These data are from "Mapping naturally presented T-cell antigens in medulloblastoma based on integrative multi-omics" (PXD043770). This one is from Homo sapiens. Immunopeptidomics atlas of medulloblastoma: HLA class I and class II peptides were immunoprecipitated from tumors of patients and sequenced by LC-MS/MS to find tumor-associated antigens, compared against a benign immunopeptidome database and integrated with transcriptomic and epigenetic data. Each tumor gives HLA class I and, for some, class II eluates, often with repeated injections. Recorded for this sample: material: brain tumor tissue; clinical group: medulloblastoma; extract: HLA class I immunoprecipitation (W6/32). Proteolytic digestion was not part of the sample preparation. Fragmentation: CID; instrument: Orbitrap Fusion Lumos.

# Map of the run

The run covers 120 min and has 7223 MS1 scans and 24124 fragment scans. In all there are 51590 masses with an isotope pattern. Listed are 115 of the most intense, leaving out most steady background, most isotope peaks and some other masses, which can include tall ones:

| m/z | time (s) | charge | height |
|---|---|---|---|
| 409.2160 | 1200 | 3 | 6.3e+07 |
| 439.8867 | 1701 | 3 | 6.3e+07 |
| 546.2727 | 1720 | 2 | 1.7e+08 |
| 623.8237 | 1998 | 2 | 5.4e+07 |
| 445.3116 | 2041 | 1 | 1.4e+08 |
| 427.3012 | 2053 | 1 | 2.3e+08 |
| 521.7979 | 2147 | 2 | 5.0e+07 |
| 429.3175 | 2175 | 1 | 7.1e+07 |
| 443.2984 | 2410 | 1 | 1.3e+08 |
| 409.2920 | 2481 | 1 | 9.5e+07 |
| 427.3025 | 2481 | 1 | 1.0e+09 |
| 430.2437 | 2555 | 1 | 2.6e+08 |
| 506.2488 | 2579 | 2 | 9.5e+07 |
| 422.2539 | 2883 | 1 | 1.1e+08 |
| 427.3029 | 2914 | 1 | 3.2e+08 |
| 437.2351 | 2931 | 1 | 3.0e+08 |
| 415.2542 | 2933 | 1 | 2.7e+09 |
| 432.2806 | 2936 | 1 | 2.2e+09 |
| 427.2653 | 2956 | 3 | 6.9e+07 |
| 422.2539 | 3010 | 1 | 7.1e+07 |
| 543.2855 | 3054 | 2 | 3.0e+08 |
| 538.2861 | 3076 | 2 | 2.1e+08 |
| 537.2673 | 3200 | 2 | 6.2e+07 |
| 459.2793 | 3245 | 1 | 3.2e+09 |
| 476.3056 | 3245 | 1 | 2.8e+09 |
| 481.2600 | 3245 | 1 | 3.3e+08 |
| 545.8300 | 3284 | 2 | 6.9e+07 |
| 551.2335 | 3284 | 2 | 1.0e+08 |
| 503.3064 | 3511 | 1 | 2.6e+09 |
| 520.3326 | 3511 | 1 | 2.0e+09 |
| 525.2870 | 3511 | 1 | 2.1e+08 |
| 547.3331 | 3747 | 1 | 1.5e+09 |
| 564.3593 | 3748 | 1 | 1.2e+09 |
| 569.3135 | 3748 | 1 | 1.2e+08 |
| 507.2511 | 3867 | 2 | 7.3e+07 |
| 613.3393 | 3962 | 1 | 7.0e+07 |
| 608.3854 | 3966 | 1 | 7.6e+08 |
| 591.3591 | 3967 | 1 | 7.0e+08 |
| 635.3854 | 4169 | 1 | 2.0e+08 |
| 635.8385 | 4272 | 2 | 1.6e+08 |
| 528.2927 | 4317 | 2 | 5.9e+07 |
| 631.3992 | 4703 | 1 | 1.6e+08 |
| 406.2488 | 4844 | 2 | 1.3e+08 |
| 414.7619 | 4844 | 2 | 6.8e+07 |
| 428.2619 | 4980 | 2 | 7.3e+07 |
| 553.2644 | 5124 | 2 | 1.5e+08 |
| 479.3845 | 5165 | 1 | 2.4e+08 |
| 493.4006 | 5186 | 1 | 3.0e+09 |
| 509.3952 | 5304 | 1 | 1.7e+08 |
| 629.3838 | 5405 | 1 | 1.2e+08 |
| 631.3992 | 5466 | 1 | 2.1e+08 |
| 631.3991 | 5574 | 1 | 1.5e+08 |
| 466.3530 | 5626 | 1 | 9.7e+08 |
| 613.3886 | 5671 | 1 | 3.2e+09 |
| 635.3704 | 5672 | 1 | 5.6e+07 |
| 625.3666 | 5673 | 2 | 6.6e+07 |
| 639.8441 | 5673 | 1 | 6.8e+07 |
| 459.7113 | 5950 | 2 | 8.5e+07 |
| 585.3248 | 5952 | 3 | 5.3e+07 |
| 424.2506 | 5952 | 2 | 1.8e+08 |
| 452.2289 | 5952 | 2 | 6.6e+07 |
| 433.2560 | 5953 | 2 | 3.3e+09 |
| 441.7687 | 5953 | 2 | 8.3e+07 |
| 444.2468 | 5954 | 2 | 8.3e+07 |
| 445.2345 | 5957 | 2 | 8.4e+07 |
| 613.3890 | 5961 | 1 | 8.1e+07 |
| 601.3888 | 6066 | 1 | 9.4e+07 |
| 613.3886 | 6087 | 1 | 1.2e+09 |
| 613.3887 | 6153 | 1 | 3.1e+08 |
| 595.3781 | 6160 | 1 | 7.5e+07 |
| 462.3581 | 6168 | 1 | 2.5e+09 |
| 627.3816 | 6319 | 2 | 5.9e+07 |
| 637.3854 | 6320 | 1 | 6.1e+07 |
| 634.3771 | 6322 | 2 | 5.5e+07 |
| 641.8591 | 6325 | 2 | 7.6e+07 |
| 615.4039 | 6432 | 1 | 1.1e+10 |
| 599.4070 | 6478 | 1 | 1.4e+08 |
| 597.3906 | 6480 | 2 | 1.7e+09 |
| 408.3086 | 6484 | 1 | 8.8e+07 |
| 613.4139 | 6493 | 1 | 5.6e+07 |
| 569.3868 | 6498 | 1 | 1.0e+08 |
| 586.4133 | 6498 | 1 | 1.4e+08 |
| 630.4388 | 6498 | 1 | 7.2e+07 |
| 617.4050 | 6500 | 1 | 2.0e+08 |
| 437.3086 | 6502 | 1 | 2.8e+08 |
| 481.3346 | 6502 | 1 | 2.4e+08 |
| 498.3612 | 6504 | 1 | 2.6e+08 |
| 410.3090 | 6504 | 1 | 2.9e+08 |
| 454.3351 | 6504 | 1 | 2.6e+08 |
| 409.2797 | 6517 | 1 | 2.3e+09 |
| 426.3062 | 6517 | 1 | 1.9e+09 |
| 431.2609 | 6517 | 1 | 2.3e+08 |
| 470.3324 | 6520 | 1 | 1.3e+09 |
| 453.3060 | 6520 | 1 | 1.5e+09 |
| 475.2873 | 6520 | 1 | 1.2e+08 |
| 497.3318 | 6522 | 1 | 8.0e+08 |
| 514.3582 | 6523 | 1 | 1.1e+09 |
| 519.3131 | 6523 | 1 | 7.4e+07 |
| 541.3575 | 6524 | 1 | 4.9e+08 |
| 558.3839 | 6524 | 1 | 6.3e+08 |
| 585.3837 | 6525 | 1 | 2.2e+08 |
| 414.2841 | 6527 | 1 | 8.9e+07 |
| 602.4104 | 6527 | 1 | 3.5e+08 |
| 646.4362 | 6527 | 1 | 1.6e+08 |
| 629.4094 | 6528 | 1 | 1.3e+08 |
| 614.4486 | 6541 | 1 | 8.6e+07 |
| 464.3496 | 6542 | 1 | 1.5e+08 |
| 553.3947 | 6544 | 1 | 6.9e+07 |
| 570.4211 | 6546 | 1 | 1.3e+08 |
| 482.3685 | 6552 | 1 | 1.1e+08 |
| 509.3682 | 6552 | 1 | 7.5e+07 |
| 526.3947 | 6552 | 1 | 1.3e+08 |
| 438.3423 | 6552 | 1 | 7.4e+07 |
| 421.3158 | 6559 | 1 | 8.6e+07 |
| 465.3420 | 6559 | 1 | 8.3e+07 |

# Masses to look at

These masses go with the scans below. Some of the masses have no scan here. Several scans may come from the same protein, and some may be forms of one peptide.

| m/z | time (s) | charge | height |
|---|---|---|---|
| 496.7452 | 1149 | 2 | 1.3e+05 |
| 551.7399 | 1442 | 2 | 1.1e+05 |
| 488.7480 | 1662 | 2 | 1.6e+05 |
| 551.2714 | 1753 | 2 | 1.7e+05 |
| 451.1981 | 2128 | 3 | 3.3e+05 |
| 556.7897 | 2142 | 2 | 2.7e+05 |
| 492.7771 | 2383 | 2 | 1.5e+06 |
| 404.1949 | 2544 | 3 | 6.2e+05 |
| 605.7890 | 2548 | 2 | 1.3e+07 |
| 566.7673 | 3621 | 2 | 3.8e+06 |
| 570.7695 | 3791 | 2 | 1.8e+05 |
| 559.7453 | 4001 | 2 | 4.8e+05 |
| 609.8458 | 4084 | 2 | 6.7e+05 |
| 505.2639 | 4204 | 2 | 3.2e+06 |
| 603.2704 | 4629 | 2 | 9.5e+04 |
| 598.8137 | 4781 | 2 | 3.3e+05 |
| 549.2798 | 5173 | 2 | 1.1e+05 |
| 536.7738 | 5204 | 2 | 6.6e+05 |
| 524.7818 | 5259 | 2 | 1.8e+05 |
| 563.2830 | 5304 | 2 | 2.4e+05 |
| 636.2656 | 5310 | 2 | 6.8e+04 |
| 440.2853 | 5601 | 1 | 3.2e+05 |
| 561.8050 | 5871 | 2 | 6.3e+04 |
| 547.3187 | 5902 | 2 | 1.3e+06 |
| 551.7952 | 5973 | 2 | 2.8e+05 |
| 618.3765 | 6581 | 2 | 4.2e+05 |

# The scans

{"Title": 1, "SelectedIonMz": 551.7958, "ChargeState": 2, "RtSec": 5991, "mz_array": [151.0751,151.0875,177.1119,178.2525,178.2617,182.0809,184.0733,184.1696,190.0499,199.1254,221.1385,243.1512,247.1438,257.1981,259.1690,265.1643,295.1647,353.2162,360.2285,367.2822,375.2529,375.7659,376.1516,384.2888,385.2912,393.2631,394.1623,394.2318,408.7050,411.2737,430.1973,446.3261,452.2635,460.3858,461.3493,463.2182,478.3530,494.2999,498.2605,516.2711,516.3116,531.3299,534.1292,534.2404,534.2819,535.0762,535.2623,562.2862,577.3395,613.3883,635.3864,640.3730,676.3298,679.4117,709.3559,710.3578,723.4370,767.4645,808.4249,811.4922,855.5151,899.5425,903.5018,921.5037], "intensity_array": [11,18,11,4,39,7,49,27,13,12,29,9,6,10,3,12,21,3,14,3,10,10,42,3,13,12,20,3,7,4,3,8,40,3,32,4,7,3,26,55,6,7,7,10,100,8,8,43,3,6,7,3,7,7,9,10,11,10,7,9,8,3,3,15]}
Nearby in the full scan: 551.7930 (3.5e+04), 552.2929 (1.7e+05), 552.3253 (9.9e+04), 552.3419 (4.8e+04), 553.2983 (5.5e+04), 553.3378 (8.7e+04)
Annotated peaks: 182.0809 y1 +Y | 295.1647 y2 +L | 394.2318 y3 +V | 640.3730 y5 +VF | 463.2182 b4 | 562.2862 b5 +V | 709.3559 b6 +F | 808.4249 b7 +V | 921.5037 b8 +L | 903.5018 b8-H2O
Peptide matches: {"SVFEVFVLY": "fairly confident, 90%"}
Protein: Methylenetetrahydrofolate reductase (NADPH) (MTHFR, P42898)

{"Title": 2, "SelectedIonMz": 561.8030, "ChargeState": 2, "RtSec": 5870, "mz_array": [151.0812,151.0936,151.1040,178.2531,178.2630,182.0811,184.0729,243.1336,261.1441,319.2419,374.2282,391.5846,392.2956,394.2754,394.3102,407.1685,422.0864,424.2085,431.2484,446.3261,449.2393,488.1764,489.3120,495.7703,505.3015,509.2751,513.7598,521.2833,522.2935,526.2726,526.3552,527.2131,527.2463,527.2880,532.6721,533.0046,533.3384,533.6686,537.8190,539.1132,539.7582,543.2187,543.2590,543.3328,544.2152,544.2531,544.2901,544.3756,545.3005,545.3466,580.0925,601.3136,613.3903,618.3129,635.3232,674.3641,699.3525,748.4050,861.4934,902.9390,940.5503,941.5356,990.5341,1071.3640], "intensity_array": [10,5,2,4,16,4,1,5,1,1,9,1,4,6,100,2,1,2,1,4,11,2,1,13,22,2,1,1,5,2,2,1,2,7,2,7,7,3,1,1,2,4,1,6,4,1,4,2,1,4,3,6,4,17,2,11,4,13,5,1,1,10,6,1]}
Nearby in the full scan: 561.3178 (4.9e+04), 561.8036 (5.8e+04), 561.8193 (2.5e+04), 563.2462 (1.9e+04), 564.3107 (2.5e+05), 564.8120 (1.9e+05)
Annotated peaks: none made
Peptide matches: unidentified

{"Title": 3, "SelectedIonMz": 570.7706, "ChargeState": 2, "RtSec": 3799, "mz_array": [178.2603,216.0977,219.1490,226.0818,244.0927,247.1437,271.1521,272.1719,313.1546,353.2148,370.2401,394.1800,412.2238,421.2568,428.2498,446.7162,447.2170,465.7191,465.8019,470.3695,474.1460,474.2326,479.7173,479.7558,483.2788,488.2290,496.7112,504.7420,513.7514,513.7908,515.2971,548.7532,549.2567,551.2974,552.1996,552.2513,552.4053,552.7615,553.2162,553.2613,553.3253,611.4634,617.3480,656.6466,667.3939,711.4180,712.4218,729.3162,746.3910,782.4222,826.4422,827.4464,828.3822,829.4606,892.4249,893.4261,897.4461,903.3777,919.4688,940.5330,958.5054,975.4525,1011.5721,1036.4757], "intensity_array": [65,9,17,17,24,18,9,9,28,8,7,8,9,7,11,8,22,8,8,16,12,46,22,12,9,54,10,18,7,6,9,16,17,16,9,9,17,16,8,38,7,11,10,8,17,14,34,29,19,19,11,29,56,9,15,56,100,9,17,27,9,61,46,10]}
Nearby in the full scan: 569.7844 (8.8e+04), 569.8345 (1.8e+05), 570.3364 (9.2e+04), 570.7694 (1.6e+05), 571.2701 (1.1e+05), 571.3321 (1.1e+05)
Annotated peaks: 313.1546 y2 +FF | 412.2238 y3 +V | 667.3939 y5 +VR | 782.4222 y6 +D | 897.4461 y7 +D | 513.7514 y8 2+ +E | 244.0927 b2 +NE | 474.1460 b4 +DD | 729.3162 b6 +VR | 828.3822 b7 +V | 975.4525 b8 +F | 488.2290 b8 2+ | 551.2974 y4-NH3 | 504.7420 y8-H2O 2+ | 226.0818 b2-H2O | 479.7173 b8-NH3 2+ | 216.0977 a2
Peptide matches: {"NEDDVRVFF": "confident, 99%"}
Protein: RNA-binding protein 12B (RBM12B, Q8IXT5)

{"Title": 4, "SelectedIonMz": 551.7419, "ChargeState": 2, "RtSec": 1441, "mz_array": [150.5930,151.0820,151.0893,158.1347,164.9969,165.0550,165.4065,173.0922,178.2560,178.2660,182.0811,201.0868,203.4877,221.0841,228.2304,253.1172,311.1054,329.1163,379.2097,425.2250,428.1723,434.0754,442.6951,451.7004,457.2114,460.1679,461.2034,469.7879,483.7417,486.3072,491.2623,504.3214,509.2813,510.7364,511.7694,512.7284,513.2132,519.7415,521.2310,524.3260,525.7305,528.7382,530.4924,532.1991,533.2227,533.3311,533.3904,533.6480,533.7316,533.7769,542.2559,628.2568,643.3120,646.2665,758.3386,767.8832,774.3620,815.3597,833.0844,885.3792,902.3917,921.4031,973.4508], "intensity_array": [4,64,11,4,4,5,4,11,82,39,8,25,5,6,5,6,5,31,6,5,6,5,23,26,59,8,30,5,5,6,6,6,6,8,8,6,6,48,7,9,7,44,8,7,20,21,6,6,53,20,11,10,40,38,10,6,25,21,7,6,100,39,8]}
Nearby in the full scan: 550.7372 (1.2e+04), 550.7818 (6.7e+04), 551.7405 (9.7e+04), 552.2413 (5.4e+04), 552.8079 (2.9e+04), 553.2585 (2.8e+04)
Annotated peaks: 182.0811 y1 +Y | 329.1163 y2 +M[+15.9949] | 457.2114 y3 +K | 643.3120 y5 +SV | 758.3386 y6 +D | 815.3597 y7 +G | 902.3917 y8 +S | 451.7004 y8 2+ | 201.0868 b2 +AE | 460.1679 b5 +SGD | 646.2665 b7 +SV | 774.3620 b8 +K | 921.4031 b9 +M[+15.9949] | 461.2034 b9 2+ | 311.1054 y2-H2O | 442.6951 y8-H2O 2+ | 628.2568 b7-H2O | 173.0922 a2 | 519.7415 precursor-CH4SO 2+
Peptide matches: {"AESGDSVKM[+15.9949]Y": "confident, 99%"}
Protein: SR-related and CTD-associated factor 4 (SCAF4, O95104)

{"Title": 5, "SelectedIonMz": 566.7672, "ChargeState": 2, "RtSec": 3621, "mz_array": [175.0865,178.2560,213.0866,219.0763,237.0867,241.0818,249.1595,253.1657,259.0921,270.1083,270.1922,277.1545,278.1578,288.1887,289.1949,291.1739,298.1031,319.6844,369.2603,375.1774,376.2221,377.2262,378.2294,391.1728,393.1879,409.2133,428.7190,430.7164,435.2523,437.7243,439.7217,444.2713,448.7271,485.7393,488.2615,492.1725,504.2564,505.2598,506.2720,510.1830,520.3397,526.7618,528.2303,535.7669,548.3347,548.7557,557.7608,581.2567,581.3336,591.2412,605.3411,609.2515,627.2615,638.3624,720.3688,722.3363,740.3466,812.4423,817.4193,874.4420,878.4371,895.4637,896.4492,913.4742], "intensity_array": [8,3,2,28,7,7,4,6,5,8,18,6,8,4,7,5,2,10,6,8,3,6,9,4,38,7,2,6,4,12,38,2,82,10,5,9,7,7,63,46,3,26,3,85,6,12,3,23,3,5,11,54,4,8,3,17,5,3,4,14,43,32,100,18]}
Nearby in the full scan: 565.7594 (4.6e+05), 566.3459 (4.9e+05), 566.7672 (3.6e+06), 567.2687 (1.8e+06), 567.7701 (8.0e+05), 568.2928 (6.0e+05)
Annotated peaks: none made
Peptide matches: unidentified

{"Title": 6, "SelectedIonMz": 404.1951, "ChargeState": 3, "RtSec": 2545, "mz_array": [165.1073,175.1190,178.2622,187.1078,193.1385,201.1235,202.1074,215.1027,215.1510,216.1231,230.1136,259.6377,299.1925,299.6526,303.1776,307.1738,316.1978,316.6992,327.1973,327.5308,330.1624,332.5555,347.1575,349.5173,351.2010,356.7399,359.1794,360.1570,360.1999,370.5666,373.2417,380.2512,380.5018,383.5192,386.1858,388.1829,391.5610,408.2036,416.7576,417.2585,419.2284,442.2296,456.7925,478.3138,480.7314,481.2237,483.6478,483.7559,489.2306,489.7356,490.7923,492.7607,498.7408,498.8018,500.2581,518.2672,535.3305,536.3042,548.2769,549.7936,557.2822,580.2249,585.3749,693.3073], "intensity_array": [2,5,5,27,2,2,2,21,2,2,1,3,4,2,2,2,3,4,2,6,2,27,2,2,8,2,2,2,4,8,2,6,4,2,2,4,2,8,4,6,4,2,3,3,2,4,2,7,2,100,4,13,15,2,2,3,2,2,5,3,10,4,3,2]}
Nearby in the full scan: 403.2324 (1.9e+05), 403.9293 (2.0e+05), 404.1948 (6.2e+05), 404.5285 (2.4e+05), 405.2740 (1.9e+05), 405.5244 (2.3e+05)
Annotated peaks: 175.1190 y1 +R | 303.1776 y2 +Q | 518.2672 y4 +NT | 259.6377 y4 2+ | 498.7408 y8 2+ | 548.2769 y9 2+ +V | 215.1027 b2 +DV | 580.2249 b5 +YSD | 693.3073 b6 +L | 500.2581 y4-H2O | 307.1738 y5-H2O 2+ | 408.2036 y7-H2O 2+ | 489.7356 y8-H2O 2+ | 360.1570 b3-H2O | 187.1078 a2 | 230.1136 int(TQ)
Peptide matches: {"DVYSDLNTQR": "confident, 99%"}
Protein: TYRO protein tyrosine kinase-binding protein (TYROBP, O43914)

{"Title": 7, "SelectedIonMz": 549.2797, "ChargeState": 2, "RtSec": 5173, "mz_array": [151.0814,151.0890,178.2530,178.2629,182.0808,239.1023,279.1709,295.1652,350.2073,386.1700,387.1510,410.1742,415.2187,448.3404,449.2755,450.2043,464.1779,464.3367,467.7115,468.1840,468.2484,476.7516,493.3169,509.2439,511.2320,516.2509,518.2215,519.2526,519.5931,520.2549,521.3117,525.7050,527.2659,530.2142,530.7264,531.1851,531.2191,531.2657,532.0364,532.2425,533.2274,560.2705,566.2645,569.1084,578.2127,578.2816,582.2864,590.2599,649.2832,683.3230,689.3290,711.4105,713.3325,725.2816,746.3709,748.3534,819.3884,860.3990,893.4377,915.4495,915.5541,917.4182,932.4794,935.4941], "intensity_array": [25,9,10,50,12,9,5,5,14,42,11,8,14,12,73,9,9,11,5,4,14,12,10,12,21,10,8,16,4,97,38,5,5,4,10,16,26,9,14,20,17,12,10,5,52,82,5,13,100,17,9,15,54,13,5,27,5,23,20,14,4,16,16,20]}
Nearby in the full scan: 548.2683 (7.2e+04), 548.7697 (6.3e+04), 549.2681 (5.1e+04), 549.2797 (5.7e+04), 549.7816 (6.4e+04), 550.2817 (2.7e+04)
Annotated peaks: 279.1709 y2 +LF | 350.2073 y3 +A | 449.2755 y4 +V | 711.4105 y6 +YV | 387.1510 b4 | 649.2832 b6 +YV | 748.3534 b7 +V | 819.3884 b8 +A | 932.4794 b9 +L
Peptide matches: {"GEAEYVVALF": "confident, 99%"}
Protein: RNA helicase aquarius (AQR, O60306)
Further peaks fit a co-eluting peptide: YVM[+15.9949]VGFFGY, charge 2, m/z 549.75; its peaks: 182.0808 y1 | 239.1023 y2 | 386.1700 y3 | 410.1742 b3 | 509.2439 b4 | 566.2645 b5 | 590.2599 y5 | 689.3290 y6 | 713.3325 b6 | 860.3990 b7 | 917.4182 b8

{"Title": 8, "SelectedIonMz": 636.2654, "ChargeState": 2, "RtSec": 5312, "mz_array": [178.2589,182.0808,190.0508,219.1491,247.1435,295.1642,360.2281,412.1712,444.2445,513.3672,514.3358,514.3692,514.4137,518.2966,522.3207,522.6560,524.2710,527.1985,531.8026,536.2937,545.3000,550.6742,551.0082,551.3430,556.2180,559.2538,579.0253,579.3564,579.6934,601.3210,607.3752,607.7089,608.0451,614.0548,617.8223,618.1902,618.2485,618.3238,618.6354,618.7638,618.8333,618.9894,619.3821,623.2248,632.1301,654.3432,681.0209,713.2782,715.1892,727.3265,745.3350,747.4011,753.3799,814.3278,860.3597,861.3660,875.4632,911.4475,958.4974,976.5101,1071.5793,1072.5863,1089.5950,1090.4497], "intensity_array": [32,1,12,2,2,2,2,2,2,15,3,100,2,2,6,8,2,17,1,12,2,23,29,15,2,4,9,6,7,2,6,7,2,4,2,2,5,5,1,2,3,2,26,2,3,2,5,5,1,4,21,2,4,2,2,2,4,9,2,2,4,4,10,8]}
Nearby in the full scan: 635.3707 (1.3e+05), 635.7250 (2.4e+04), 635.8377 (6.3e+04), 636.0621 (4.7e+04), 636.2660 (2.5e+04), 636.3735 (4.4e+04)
Annotated peaks: 182.0808 y1 +Y | 412.1712 y3 +TE | 527.1985 y4 +D | 713.2782 y5 +W | 814.3278 y6 +T | 559.2538 b4 | 745.3350 b5 +W | 860.3597 b6 +D | 1090.4497 b8 +TE | 727.3265 b5-H2O
Peptide matches: {"YFFTWDTEY": "fairly confident, 90%"}
Protein: Cation-independent mannose-6-phosphate receptor (IGF2R, P11717)

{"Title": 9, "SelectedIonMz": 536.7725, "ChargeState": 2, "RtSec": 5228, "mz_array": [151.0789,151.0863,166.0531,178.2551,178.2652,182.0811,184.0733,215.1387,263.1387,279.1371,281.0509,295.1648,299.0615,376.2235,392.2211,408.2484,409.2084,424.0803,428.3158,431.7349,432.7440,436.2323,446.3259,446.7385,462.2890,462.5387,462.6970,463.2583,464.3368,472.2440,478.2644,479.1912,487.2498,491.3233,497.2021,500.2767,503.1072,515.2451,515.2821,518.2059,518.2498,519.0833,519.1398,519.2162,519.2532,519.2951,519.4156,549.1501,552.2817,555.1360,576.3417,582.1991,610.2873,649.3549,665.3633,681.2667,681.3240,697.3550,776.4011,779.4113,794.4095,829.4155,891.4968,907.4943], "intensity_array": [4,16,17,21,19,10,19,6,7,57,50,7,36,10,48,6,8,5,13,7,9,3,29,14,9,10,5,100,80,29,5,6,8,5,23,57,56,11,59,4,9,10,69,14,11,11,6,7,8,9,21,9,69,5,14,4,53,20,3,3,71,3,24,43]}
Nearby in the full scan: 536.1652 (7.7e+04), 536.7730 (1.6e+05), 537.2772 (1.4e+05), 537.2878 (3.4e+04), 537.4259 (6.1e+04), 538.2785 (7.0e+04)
Annotated peaks: 166.0531 y1 +M[+15.9949] | 279.1371 y2 +L | 392.2211 y3 +L | 463.2583 y4 +A | 576.3417 y5 +I | 497.2021 b4 | 610.2873 b5 +I | 681.3240 b6 +A | 794.4095 b7 +L | 907.4943 b8 +L | 215.1387 y2-CH4SO | 479.1912 b4-H2O | 776.4011 b7-H2O
Peptide matches: {"YFGEIALLM[+15.9949]": "confident, 99%"}
Protein: cAMP-dependent protein kinase type I-alpha regulatory subunit (PRKAR1A, P10644)

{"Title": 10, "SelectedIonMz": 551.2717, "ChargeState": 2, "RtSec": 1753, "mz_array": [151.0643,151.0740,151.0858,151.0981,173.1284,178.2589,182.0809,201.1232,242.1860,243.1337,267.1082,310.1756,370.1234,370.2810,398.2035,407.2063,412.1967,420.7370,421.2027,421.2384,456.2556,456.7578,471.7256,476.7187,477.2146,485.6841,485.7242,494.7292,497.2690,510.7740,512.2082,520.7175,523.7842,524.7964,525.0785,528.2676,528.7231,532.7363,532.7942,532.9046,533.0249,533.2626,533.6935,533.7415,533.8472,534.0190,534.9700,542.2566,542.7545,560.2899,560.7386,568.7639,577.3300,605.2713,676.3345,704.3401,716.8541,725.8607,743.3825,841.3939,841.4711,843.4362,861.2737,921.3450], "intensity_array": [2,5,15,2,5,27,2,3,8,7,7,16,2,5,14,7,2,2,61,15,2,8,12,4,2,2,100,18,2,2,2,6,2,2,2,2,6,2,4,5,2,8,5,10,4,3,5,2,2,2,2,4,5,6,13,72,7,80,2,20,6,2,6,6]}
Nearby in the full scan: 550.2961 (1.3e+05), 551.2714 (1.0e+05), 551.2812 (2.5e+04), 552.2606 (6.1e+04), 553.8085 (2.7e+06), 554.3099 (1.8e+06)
Annotated peaks: 398.2035 y3 +HEL | 497.2690 y4 +V | 605.2713 b5 | 704.3401 b6 +V | 841.3939 b7 +H | 421.2027 b7 2+ | 485.7242 b8 2+ +E | 243.1337 y2-H2O | 412.1967 b7-H2O 2+ | 476.7187 b8-H2O 2+ | 477.2146 b8-NH3 2+ | 542.7545 precursor-NH3 2+ | 267.1082 int(HE)
Peptide matches: {"RETSMVHEL": "fairly confident, 85%"}
Protein: Protein transport protein Sec61 subunit alpha isoform 1 (SEC61A1, P61619)

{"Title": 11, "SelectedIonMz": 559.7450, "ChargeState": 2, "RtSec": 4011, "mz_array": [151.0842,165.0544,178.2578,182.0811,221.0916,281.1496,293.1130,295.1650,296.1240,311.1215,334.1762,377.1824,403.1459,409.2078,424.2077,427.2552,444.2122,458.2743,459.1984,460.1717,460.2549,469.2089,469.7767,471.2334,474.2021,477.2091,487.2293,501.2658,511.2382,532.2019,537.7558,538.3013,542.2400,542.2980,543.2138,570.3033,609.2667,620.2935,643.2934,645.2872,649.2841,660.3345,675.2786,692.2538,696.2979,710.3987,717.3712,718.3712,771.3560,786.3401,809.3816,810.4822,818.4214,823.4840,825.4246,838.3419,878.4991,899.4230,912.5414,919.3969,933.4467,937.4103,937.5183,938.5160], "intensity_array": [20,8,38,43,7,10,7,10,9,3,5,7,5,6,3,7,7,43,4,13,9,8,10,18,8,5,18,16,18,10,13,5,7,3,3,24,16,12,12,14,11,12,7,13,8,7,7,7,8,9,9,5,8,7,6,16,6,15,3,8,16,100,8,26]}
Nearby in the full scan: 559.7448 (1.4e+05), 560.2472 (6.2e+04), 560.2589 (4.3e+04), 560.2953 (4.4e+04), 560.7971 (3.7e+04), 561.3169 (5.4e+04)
Annotated peaks: 182.0811 y1 +Y | 281.1496 y2 +V | 444.2122 y3 +Y | 645.2872 y6 +SGG | 474.2021 b3 +FYY | 675.2786 b6 +SGG | 838.3419 b7 +Y | 937.4103 b8 +V | 919.3969 b8-H2O | 377.1824 int(GGYV)
Peptide matches: {"FYYSGGYVY": "confident, 99%"}
Protein: FERM domain-containing protein 4B (FRMD4B, Q9Y2L6)

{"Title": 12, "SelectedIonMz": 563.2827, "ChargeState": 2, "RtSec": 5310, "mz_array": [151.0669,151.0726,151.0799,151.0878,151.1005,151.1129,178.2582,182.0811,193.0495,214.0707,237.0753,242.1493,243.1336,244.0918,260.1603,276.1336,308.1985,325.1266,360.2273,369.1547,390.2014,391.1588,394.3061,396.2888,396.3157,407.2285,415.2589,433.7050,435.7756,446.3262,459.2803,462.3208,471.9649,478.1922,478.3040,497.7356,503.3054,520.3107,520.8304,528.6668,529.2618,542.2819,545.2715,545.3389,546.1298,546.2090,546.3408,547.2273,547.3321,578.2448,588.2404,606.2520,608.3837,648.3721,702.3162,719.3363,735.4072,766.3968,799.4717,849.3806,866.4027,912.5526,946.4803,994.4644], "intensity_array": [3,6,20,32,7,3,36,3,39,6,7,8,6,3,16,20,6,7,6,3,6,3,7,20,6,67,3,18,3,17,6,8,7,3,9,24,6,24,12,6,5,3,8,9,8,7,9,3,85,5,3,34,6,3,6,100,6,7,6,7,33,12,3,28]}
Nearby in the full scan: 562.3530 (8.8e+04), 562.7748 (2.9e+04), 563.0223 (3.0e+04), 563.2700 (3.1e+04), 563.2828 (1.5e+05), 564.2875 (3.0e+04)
Annotated peaks: 260.1603 y2 +QL | 407.2285 y3 +F | 520.3107 y4 +I | 648.3721 y5 +Q | 735.4072 y6 +S | 244.0918 b2 +NE | 391.1588 b3 +F | 478.1922 b4 +S | 606.2520 b5 +Q | 719.3363 b6 +I | 866.4027 b7 +F | 994.4644 b8 +Q | 242.1493 y2-H2O | 243.1336 y2-NH3 | 390.2014 y3-NH3 | 588.2404 b5-H2O | 702.3162 b6-NH3 | 849.3806 b7-NH3
Peptide matches: {"NEFSQIFQL": "confident, 99%"}
Protein: Exportin-1 (XPO1, O14980)

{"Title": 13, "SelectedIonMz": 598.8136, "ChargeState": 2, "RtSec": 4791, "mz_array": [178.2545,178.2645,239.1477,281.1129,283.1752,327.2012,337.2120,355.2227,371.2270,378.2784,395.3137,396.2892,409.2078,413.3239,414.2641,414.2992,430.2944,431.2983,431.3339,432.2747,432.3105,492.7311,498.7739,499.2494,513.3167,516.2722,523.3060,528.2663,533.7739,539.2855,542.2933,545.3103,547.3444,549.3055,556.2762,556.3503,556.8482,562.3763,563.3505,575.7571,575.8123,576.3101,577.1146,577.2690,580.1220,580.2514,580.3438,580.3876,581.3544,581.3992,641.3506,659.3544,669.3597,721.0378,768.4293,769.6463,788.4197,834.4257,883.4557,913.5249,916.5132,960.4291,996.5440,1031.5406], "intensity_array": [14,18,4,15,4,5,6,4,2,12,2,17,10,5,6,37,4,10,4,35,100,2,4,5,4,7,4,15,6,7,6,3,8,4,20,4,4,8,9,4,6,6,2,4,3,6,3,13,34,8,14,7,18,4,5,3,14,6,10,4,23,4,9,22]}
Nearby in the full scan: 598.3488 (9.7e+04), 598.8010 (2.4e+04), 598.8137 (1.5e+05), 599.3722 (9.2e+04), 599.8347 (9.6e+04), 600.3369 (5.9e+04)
Annotated peaks: 281.1129 y2 +DF | 409.2078 y3 +K | 556.2762 y4 +F | 669.3597 y5 +I | 768.4293 y6 +V | 883.4557 y7 +D | 996.5440 y8 +I | 498.7739 y8 2+ | 528.2663 b5 | 641.3506 b6 +I | 788.4197 b7 +F | 916.5132 b8 +K | 1031.5406 b9 +D | 516.2722 b9 2+
Peptide matches: {"AEIDVIFKDF": "confident, 99%"}
Protein: E3 ubiquitin-protein ligase RNF213 (RNF213, Q63HN8)

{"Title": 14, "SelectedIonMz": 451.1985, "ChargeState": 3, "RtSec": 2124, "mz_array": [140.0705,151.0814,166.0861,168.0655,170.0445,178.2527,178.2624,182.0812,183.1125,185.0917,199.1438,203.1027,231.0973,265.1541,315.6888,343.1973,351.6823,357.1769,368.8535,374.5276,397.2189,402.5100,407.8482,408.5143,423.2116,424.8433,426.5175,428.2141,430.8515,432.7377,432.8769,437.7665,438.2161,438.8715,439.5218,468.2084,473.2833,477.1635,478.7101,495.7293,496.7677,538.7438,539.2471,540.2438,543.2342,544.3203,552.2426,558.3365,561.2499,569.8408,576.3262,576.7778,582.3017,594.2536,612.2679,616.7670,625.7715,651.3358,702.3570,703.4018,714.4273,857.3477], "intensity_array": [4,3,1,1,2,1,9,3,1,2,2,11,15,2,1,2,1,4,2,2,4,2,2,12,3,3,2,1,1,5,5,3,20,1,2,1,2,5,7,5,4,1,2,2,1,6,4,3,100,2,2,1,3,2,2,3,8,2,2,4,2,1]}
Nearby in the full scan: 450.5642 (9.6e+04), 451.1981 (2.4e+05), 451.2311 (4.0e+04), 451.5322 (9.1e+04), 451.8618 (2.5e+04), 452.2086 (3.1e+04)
Annotated peaks: 166.0861 y1 +F | 265.1541 y2 +V | 651.3358 y5 +EEK | 438.2161 y7 2+ +SH | 495.7293 y8 2+ +D | 561.2499 y9 2+ +M | 625.7715 y10 2+ +E | 231.0973 b2 +TE | 477.1635 b4 +MD | 552.2426 y9-H2O 2+ | 616.7670 y10-H2O 2+ | 203.1027 a2
Peptide matches: {"TEMDSHEEKVF": "confident, 99%"}
Protein: Coatomer subunit delta (ARCN1, P48444)

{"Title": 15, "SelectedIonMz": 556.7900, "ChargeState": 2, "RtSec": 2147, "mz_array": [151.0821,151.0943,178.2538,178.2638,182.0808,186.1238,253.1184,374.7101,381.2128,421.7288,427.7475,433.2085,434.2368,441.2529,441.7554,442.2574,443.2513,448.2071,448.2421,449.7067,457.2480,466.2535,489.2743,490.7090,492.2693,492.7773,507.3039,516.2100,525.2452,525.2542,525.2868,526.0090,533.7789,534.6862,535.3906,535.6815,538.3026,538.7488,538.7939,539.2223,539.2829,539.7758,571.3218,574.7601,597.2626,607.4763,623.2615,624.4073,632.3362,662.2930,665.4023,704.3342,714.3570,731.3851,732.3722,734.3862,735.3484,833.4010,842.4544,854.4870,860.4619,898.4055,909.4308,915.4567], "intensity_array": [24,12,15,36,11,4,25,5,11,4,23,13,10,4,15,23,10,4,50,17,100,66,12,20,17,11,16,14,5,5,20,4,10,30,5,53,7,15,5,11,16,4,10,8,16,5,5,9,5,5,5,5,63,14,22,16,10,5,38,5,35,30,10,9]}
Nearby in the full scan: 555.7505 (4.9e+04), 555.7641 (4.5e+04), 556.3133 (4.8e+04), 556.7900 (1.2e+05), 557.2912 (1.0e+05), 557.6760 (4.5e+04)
Annotated peaks: 182.0808 y1 +Y | 253.1184 y2 +A | 381.2128 y3 +K | 854.4870 y7 | 427.7475 y7 2+ | 492.2693 y8 2+ +E | 732.3722 b6 | 860.4619 b7 +K | 466.2535 b8 2+ +A | 714.3570 b6-H2O | 842.4544 b7-H2O | 421.7288 b7-H2O 2+ | 457.2480 b8-H2O 2+
Peptide matches: {"EEGRFLKAY": "fairly confident, 90%"}
Protein: E3 ubiquitin-protein ligase RNF213 (RNF213, Q63HN8)

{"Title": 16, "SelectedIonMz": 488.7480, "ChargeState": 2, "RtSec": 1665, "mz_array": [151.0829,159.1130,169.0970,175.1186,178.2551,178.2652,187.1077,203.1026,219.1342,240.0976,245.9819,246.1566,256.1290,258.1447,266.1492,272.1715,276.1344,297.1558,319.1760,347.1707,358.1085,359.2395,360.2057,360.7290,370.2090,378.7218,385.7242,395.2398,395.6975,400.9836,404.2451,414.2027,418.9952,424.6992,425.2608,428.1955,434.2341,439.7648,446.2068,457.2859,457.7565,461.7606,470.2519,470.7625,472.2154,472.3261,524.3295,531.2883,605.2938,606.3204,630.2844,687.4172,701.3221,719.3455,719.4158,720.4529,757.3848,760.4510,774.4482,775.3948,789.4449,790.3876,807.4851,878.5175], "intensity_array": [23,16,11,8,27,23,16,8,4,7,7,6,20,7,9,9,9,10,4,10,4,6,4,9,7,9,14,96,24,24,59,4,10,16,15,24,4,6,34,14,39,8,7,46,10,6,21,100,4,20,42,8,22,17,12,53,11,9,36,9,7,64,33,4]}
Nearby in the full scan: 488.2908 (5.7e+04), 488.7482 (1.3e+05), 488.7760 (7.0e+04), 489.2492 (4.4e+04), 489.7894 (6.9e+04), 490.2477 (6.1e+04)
Annotated peaks: 175.1186 y1 +R | 434.2341 y4 +ATS | 531.2883 y5 +P | 266.1492 y5 2+ | 719.3455 y7 +GM | 790.3876 y8 +A | 395.6975 y8 2+ | 187.1077 b2 +SV | 258.1447 b3 +A | 446.2068 b5 +GM | 169.0970 b2-H2O | 297.1558 b4-H2O | 428.1955 b5-H2O | 159.1130 a2
Peptide matches: {"SVAGMPATSR": "confident, 99%"}
Protein: Runt-related transcription factor 3 (RUNX3, Q13761)
Further peaks fit a co-eluting peptide: PASPVVHIR, charge 2, m/z 488.29; its peaks: 256.1290 b3 | 425.2608 y3 | 524.3295 y4 | 720.4529 y6 | 807.4851 y7 | 878.5175 y8

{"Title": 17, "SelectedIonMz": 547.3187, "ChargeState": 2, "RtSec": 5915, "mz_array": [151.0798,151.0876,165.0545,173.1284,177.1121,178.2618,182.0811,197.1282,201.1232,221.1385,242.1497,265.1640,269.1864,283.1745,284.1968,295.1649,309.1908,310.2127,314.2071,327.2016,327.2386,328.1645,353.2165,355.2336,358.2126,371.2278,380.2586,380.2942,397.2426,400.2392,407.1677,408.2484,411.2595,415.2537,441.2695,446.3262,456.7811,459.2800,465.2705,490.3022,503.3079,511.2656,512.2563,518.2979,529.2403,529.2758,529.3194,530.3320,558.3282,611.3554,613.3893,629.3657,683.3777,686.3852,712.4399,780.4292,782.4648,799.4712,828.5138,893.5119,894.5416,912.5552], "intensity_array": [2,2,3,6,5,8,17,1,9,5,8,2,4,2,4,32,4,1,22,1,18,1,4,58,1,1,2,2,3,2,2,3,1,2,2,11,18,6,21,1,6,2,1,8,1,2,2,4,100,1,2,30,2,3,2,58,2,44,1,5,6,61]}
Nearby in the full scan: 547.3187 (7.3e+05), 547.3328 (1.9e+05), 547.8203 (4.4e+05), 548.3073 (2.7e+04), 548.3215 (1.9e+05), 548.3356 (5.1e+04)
Annotated peaks: 182.0811 y1 +Y | 295.1649 y2 +L | 408.2484 y3 +L | 465.2705 y4 +G | 683.3777 y6 +FA | 780.4292 y7 +P | 893.5119 y8 +L | 201.1232 b2 +TV | 314.2071 b3 +L | 411.2595 b4 +P | 558.3282 b5 +F | 629.3657 b6 +A | 686.3852 b7 +G | 799.4712 b8 +L | 912.5552 b9 +L | 611.3554 b6-H2O | 894.5416 b9-H2O | 173.1284 a2 | 530.3320 a5 | 242.1497 int(AGL) | 284.1968 int(GLL) | 310.2127 int(VLP) | 355.2336 int(AGLL) | 358.2126 int(LPF)
Peptide matches: {"TVLPFAGLLY": "confident, 99%"}
Protein: Endoplasmic reticulum transmembrane helix translocase (ATP13A1, Q9HD20)

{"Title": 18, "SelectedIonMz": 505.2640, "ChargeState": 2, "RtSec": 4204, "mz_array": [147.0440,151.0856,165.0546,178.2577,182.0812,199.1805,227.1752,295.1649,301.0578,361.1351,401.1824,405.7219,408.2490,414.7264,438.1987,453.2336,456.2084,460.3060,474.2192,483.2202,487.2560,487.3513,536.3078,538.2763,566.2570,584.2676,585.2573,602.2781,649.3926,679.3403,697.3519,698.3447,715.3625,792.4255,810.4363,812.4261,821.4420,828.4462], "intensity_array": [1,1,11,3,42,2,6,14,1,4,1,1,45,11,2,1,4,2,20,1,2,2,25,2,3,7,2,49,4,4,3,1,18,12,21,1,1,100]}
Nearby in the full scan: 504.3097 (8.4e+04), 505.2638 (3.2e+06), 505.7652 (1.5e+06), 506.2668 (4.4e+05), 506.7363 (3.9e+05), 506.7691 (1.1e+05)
Annotated peaks: 182.0812 y1 +Y | 295.1649 y2 +L | 408.2490 y3 +L | 536.3078 y4 +Q | 649.3926 y5 +L | 821.4420 y7 +GD | 361.1351 b4 | 474.2192 b5 +L | 602.2781 b6 +Q | 715.3625 b7 +L | 828.4462 b8 +L | 456.2084 b5-H2O | 584.2676 b6-H2O | 585.2573 b6-NH3 | 697.3519 b7-H2O | 810.4363 b8-H2O | 199.1805 int(LL-CO) | 227.1752 int(LL)
Peptide matches: {"STGDLQLLY": "confident, 99%"}
Protein: Embryonal Fyn-associated substrate (EFS, O43281)

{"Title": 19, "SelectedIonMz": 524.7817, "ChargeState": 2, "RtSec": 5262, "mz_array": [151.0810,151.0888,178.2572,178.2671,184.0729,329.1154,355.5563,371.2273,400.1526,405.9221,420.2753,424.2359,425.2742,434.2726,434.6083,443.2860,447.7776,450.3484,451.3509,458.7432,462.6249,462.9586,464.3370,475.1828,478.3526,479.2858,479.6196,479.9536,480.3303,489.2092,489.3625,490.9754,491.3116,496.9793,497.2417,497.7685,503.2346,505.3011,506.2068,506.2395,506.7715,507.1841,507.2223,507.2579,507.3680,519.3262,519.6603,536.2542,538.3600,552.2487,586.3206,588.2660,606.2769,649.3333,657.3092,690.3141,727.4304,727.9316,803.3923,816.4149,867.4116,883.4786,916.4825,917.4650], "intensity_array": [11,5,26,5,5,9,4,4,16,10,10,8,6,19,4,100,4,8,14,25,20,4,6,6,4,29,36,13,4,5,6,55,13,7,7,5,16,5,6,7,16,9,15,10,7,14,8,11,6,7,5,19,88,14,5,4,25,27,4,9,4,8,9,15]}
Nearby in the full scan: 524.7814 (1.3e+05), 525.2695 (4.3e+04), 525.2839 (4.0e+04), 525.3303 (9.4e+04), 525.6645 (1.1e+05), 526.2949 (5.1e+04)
Annotated peaks: 443.2860 y4 | 606.2769 b5 | 816.4149 b7 +PL | 917.4650 b8 +T | 425.2742 y4-H2O | 538.3600 y5-H2O | 475.1828 b4-H2O | 588.2660 b5-H2O
Peptide matches: {"EESFIPLTI": "fairly confident, 90%"}
Protein: Coatomer subunit delta (ARCN1, P48444)

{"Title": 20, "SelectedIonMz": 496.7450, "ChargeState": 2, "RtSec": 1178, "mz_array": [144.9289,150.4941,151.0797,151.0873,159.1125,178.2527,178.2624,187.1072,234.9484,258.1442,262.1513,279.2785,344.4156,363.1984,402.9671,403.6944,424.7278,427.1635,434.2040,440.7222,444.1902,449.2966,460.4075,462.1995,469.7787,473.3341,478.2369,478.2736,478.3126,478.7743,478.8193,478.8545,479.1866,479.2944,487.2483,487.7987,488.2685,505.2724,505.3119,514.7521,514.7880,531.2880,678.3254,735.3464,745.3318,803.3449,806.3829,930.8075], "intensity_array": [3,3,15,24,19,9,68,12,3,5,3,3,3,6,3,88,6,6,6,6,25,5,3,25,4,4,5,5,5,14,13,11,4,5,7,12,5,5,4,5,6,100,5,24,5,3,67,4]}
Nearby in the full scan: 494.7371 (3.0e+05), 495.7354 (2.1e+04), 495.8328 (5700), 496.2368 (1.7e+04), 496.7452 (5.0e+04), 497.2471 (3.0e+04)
Against scan 16, the neutral mass is about 15.99 Da heavier. Shared peaks include scan 16's b2, b3 and y5. Shifted by that mass, divided by the ion's charge: scan 16's b5 to 462.1995, y7 to 735.3464, y8 to 806.3829, y8 2+ to 403.6944.
Annotated peaks: 262.1513 y2 +SR | 363.1984 y3 +T | 531.2880 y5 +PA | 678.3254 y6 +M[+15.9949] | 735.3464 y7 +G | 806.3829 y8 +A | 403.6944 y8 2+ | 187.1072 b2 +SV | 258.1442 b3 +A | 462.1995 b5 +GM[+15.9949] | 444.1902 b5-H2O | 159.1125 a2 | 434.2040 a5
Peptide matches: {"SVAGM[+15.9949]PATSR": "confident, 99%"}
Protein: Runt-related transcription factor 3 (RUNX3, Q13761)

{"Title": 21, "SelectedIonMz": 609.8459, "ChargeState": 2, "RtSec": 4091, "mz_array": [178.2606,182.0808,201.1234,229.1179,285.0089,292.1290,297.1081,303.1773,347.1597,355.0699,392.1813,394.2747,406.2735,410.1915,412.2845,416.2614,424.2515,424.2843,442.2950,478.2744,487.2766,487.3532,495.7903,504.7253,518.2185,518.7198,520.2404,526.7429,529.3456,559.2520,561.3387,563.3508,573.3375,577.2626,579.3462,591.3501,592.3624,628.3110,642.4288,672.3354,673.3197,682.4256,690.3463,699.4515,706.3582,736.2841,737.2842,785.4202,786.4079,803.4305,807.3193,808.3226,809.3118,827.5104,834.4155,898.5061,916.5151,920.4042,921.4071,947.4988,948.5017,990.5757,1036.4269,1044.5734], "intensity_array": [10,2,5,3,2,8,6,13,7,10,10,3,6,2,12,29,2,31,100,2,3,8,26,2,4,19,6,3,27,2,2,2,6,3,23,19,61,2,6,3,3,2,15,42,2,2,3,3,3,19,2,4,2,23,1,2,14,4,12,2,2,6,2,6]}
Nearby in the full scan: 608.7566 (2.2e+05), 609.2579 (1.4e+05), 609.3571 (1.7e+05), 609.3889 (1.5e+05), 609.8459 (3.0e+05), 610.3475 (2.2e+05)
Annotated peaks: 303.1773 y2 +QR | 416.2614 y3 +L | 529.3456 y4 +L | 642.4288 y5 +L | 699.4515 y6 +G | 827.5104 y7 +Q | 990.5757 y8 +Y | 495.7903 y8 2+ | 229.1179 b2 +DL | 392.1813 b3 +Y | 520.2404 b4 +Q | 577.2626 b5 +G | 690.3463 b6 +L | 803.4305 b7 +L | 916.5151 b8 +L | 1044.5734 b9 +Q | 682.4256 y6-NH3 | 487.2766 y8-NH3 2+ | 559.2520 b5-H2O | 672.3354 b6-H2O | 673.3197 b6-NH3 | 785.4202 b7-H2O | 786.4079 b7-NH3 | 898.5061 b8-H2O | 201.1234 a2 | 292.1290 int(YQ)
Peptide matches: {"DLYQGLLLQR": "confident, 99%"}
Protein: E3 ubiquitin-protein ligase RNF213 (RNF213, Q63HN8)

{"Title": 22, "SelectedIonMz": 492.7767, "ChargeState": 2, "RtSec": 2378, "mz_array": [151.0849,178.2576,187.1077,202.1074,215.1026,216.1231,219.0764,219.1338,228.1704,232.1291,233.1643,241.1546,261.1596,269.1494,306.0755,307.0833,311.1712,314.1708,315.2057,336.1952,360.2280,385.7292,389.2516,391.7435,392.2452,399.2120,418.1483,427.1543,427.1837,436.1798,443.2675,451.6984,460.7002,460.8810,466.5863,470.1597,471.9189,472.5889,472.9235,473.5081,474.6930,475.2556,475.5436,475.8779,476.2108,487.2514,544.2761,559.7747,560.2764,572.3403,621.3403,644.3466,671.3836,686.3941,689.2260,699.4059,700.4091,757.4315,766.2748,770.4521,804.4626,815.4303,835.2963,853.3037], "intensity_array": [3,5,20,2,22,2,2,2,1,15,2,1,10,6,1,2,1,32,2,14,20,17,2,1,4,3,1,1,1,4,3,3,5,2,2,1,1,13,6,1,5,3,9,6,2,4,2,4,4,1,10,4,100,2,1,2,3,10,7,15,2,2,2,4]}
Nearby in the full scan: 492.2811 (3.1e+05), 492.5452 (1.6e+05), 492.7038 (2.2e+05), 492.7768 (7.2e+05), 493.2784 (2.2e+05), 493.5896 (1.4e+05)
Annotated peaks: 389.2516 y3 +TIR | 671.3836 y6 +PNA | 336.1952 y6 2+ | 770.4521 y7 +V | 385.7292 y7 2+ | 215.1026 b2 +DV | 314.1708 b3 +V | 187.1077 a2 | 311.1712 int(VPN)
Peptide matches: {"DVVPNATIR": "fairly confident, 90%"}
Protein: Phosphatidylinositol 4-kinase alpha (PI4KA, P42356) (or a close relative)

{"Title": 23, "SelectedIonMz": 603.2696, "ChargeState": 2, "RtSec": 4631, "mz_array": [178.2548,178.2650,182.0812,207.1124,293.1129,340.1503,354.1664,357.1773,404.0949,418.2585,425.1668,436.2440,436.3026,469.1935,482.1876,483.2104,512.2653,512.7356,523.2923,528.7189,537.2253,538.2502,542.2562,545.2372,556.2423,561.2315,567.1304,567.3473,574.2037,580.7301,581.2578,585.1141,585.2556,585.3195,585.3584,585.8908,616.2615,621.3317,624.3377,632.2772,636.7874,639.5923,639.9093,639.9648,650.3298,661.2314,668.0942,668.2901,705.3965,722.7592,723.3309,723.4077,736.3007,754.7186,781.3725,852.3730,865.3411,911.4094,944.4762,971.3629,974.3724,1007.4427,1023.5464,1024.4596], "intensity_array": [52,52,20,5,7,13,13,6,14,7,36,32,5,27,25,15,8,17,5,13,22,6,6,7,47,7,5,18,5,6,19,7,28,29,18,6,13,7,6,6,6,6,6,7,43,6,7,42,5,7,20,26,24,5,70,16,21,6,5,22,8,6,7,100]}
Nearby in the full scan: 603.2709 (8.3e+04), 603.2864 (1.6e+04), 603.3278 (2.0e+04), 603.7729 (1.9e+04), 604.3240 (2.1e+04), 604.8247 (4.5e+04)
Annotated peaks: 182.0812 y1 +Y | 425.1668 y3 +NE | 538.2502 y4 +I | 723.3309 y6 +NA | 852.3730 y7 +E | 354.1664 b3 +[-17.0265]-QEI | 483.2104 b4 +E | 668.2901 b6 +NA | 781.3725 b7 +I | 1024.4596 b9 +NE | 293.1129 y2-H2O | 357.1773 int(IEN)
Peptide matches: {"[-17.0265]-QEIENAINEY": "confident, 99%"}
Protein: FERM domain-containing protein 4B (FRMD4B, Q9Y2L6)
Further peaks fit a co-eluting peptide: FYDYFETGY, charge 2, m/z 602.75; its peaks: 340.1503 y3 | 469.1935 y4 | 616.2615 y5 | 736.3007 b5 | 865.3411 b6

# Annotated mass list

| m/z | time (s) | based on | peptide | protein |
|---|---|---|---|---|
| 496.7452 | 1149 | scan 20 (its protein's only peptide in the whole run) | SVAGM[+15.9949]PATSR | RUNX3 (rests on one peptide) |
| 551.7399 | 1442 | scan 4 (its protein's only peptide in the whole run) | AESGDSVKM[+15.9949]Y | SCAF4 (rests on one peptide) |
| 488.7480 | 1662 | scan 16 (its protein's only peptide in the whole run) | SVAGMPATSR | RUNX3 (rests on one peptide) |
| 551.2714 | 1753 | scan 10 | RETSMVHEL | SEC61A1 |
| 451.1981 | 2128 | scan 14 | TEMDSHEEKVF | ARCN1 |
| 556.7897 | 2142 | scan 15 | EEGRFLKAY | RNF213 |
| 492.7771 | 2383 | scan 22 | DVVPNATIR | PI4KA (or a close relative) |
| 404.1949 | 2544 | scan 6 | DVYSDLNTQR | TYROBP |
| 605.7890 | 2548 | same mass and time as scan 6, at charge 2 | DVYSDLNTQR | TYROBP |
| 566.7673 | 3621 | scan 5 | unknown | - |
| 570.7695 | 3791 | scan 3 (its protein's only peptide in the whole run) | NEDDVRVFF | RBM12B (rests on one peptide) |
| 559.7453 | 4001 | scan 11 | FYYSGGYVY | FRMD4B |
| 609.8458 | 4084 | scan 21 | DLYQGLLLQR | RNF213 |
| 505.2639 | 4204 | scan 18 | STGDLQLLY | EFS |
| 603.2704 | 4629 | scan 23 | [-17.0265]-QEIENAINEY | FRMD4B |
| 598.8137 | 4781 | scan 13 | AEIDVIFKDF | RNF213 |
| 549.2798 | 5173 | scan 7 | GEAEYVVALF | AQR |
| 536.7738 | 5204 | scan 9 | YFGEIALLM[+15.9949] | PRKAR1A |
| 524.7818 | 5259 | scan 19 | EESFIPLTI | ARCN1 |
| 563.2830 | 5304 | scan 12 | NEFSQIFQL | XPO1 |
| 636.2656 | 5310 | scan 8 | YFFTWDTEY | IGF2R |
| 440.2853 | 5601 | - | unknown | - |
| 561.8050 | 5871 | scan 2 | unknown | - |
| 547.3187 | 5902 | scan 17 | TVLPFAGLLY | ATP13A1 |
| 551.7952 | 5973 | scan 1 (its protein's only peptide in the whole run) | SVFEVFVLY | MTHFR (rests on one peptide) |
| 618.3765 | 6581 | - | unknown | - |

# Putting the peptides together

- Scans 11 and 23: 2 peptides of FERM domain-containing protein 4B (FRMD4B, Q9Y2L6). These scans cover residues 546-555 and 817-825 of its 1034 residues.
- Scans 13, 15 and 21: 3 peptides of E3 ubiquitin-protein ligase RNF213 (RNF213, Q63HN8). These scans cover residues 1301-1310, 2349-2358 and 4200-4208 of its 5207 residues.
- Scans 14 and 19: 2 peptides of Coatomer subunit delta (ARCN1, P48444). These scans cover residues 134-144 and 370-378 of its 511 residues.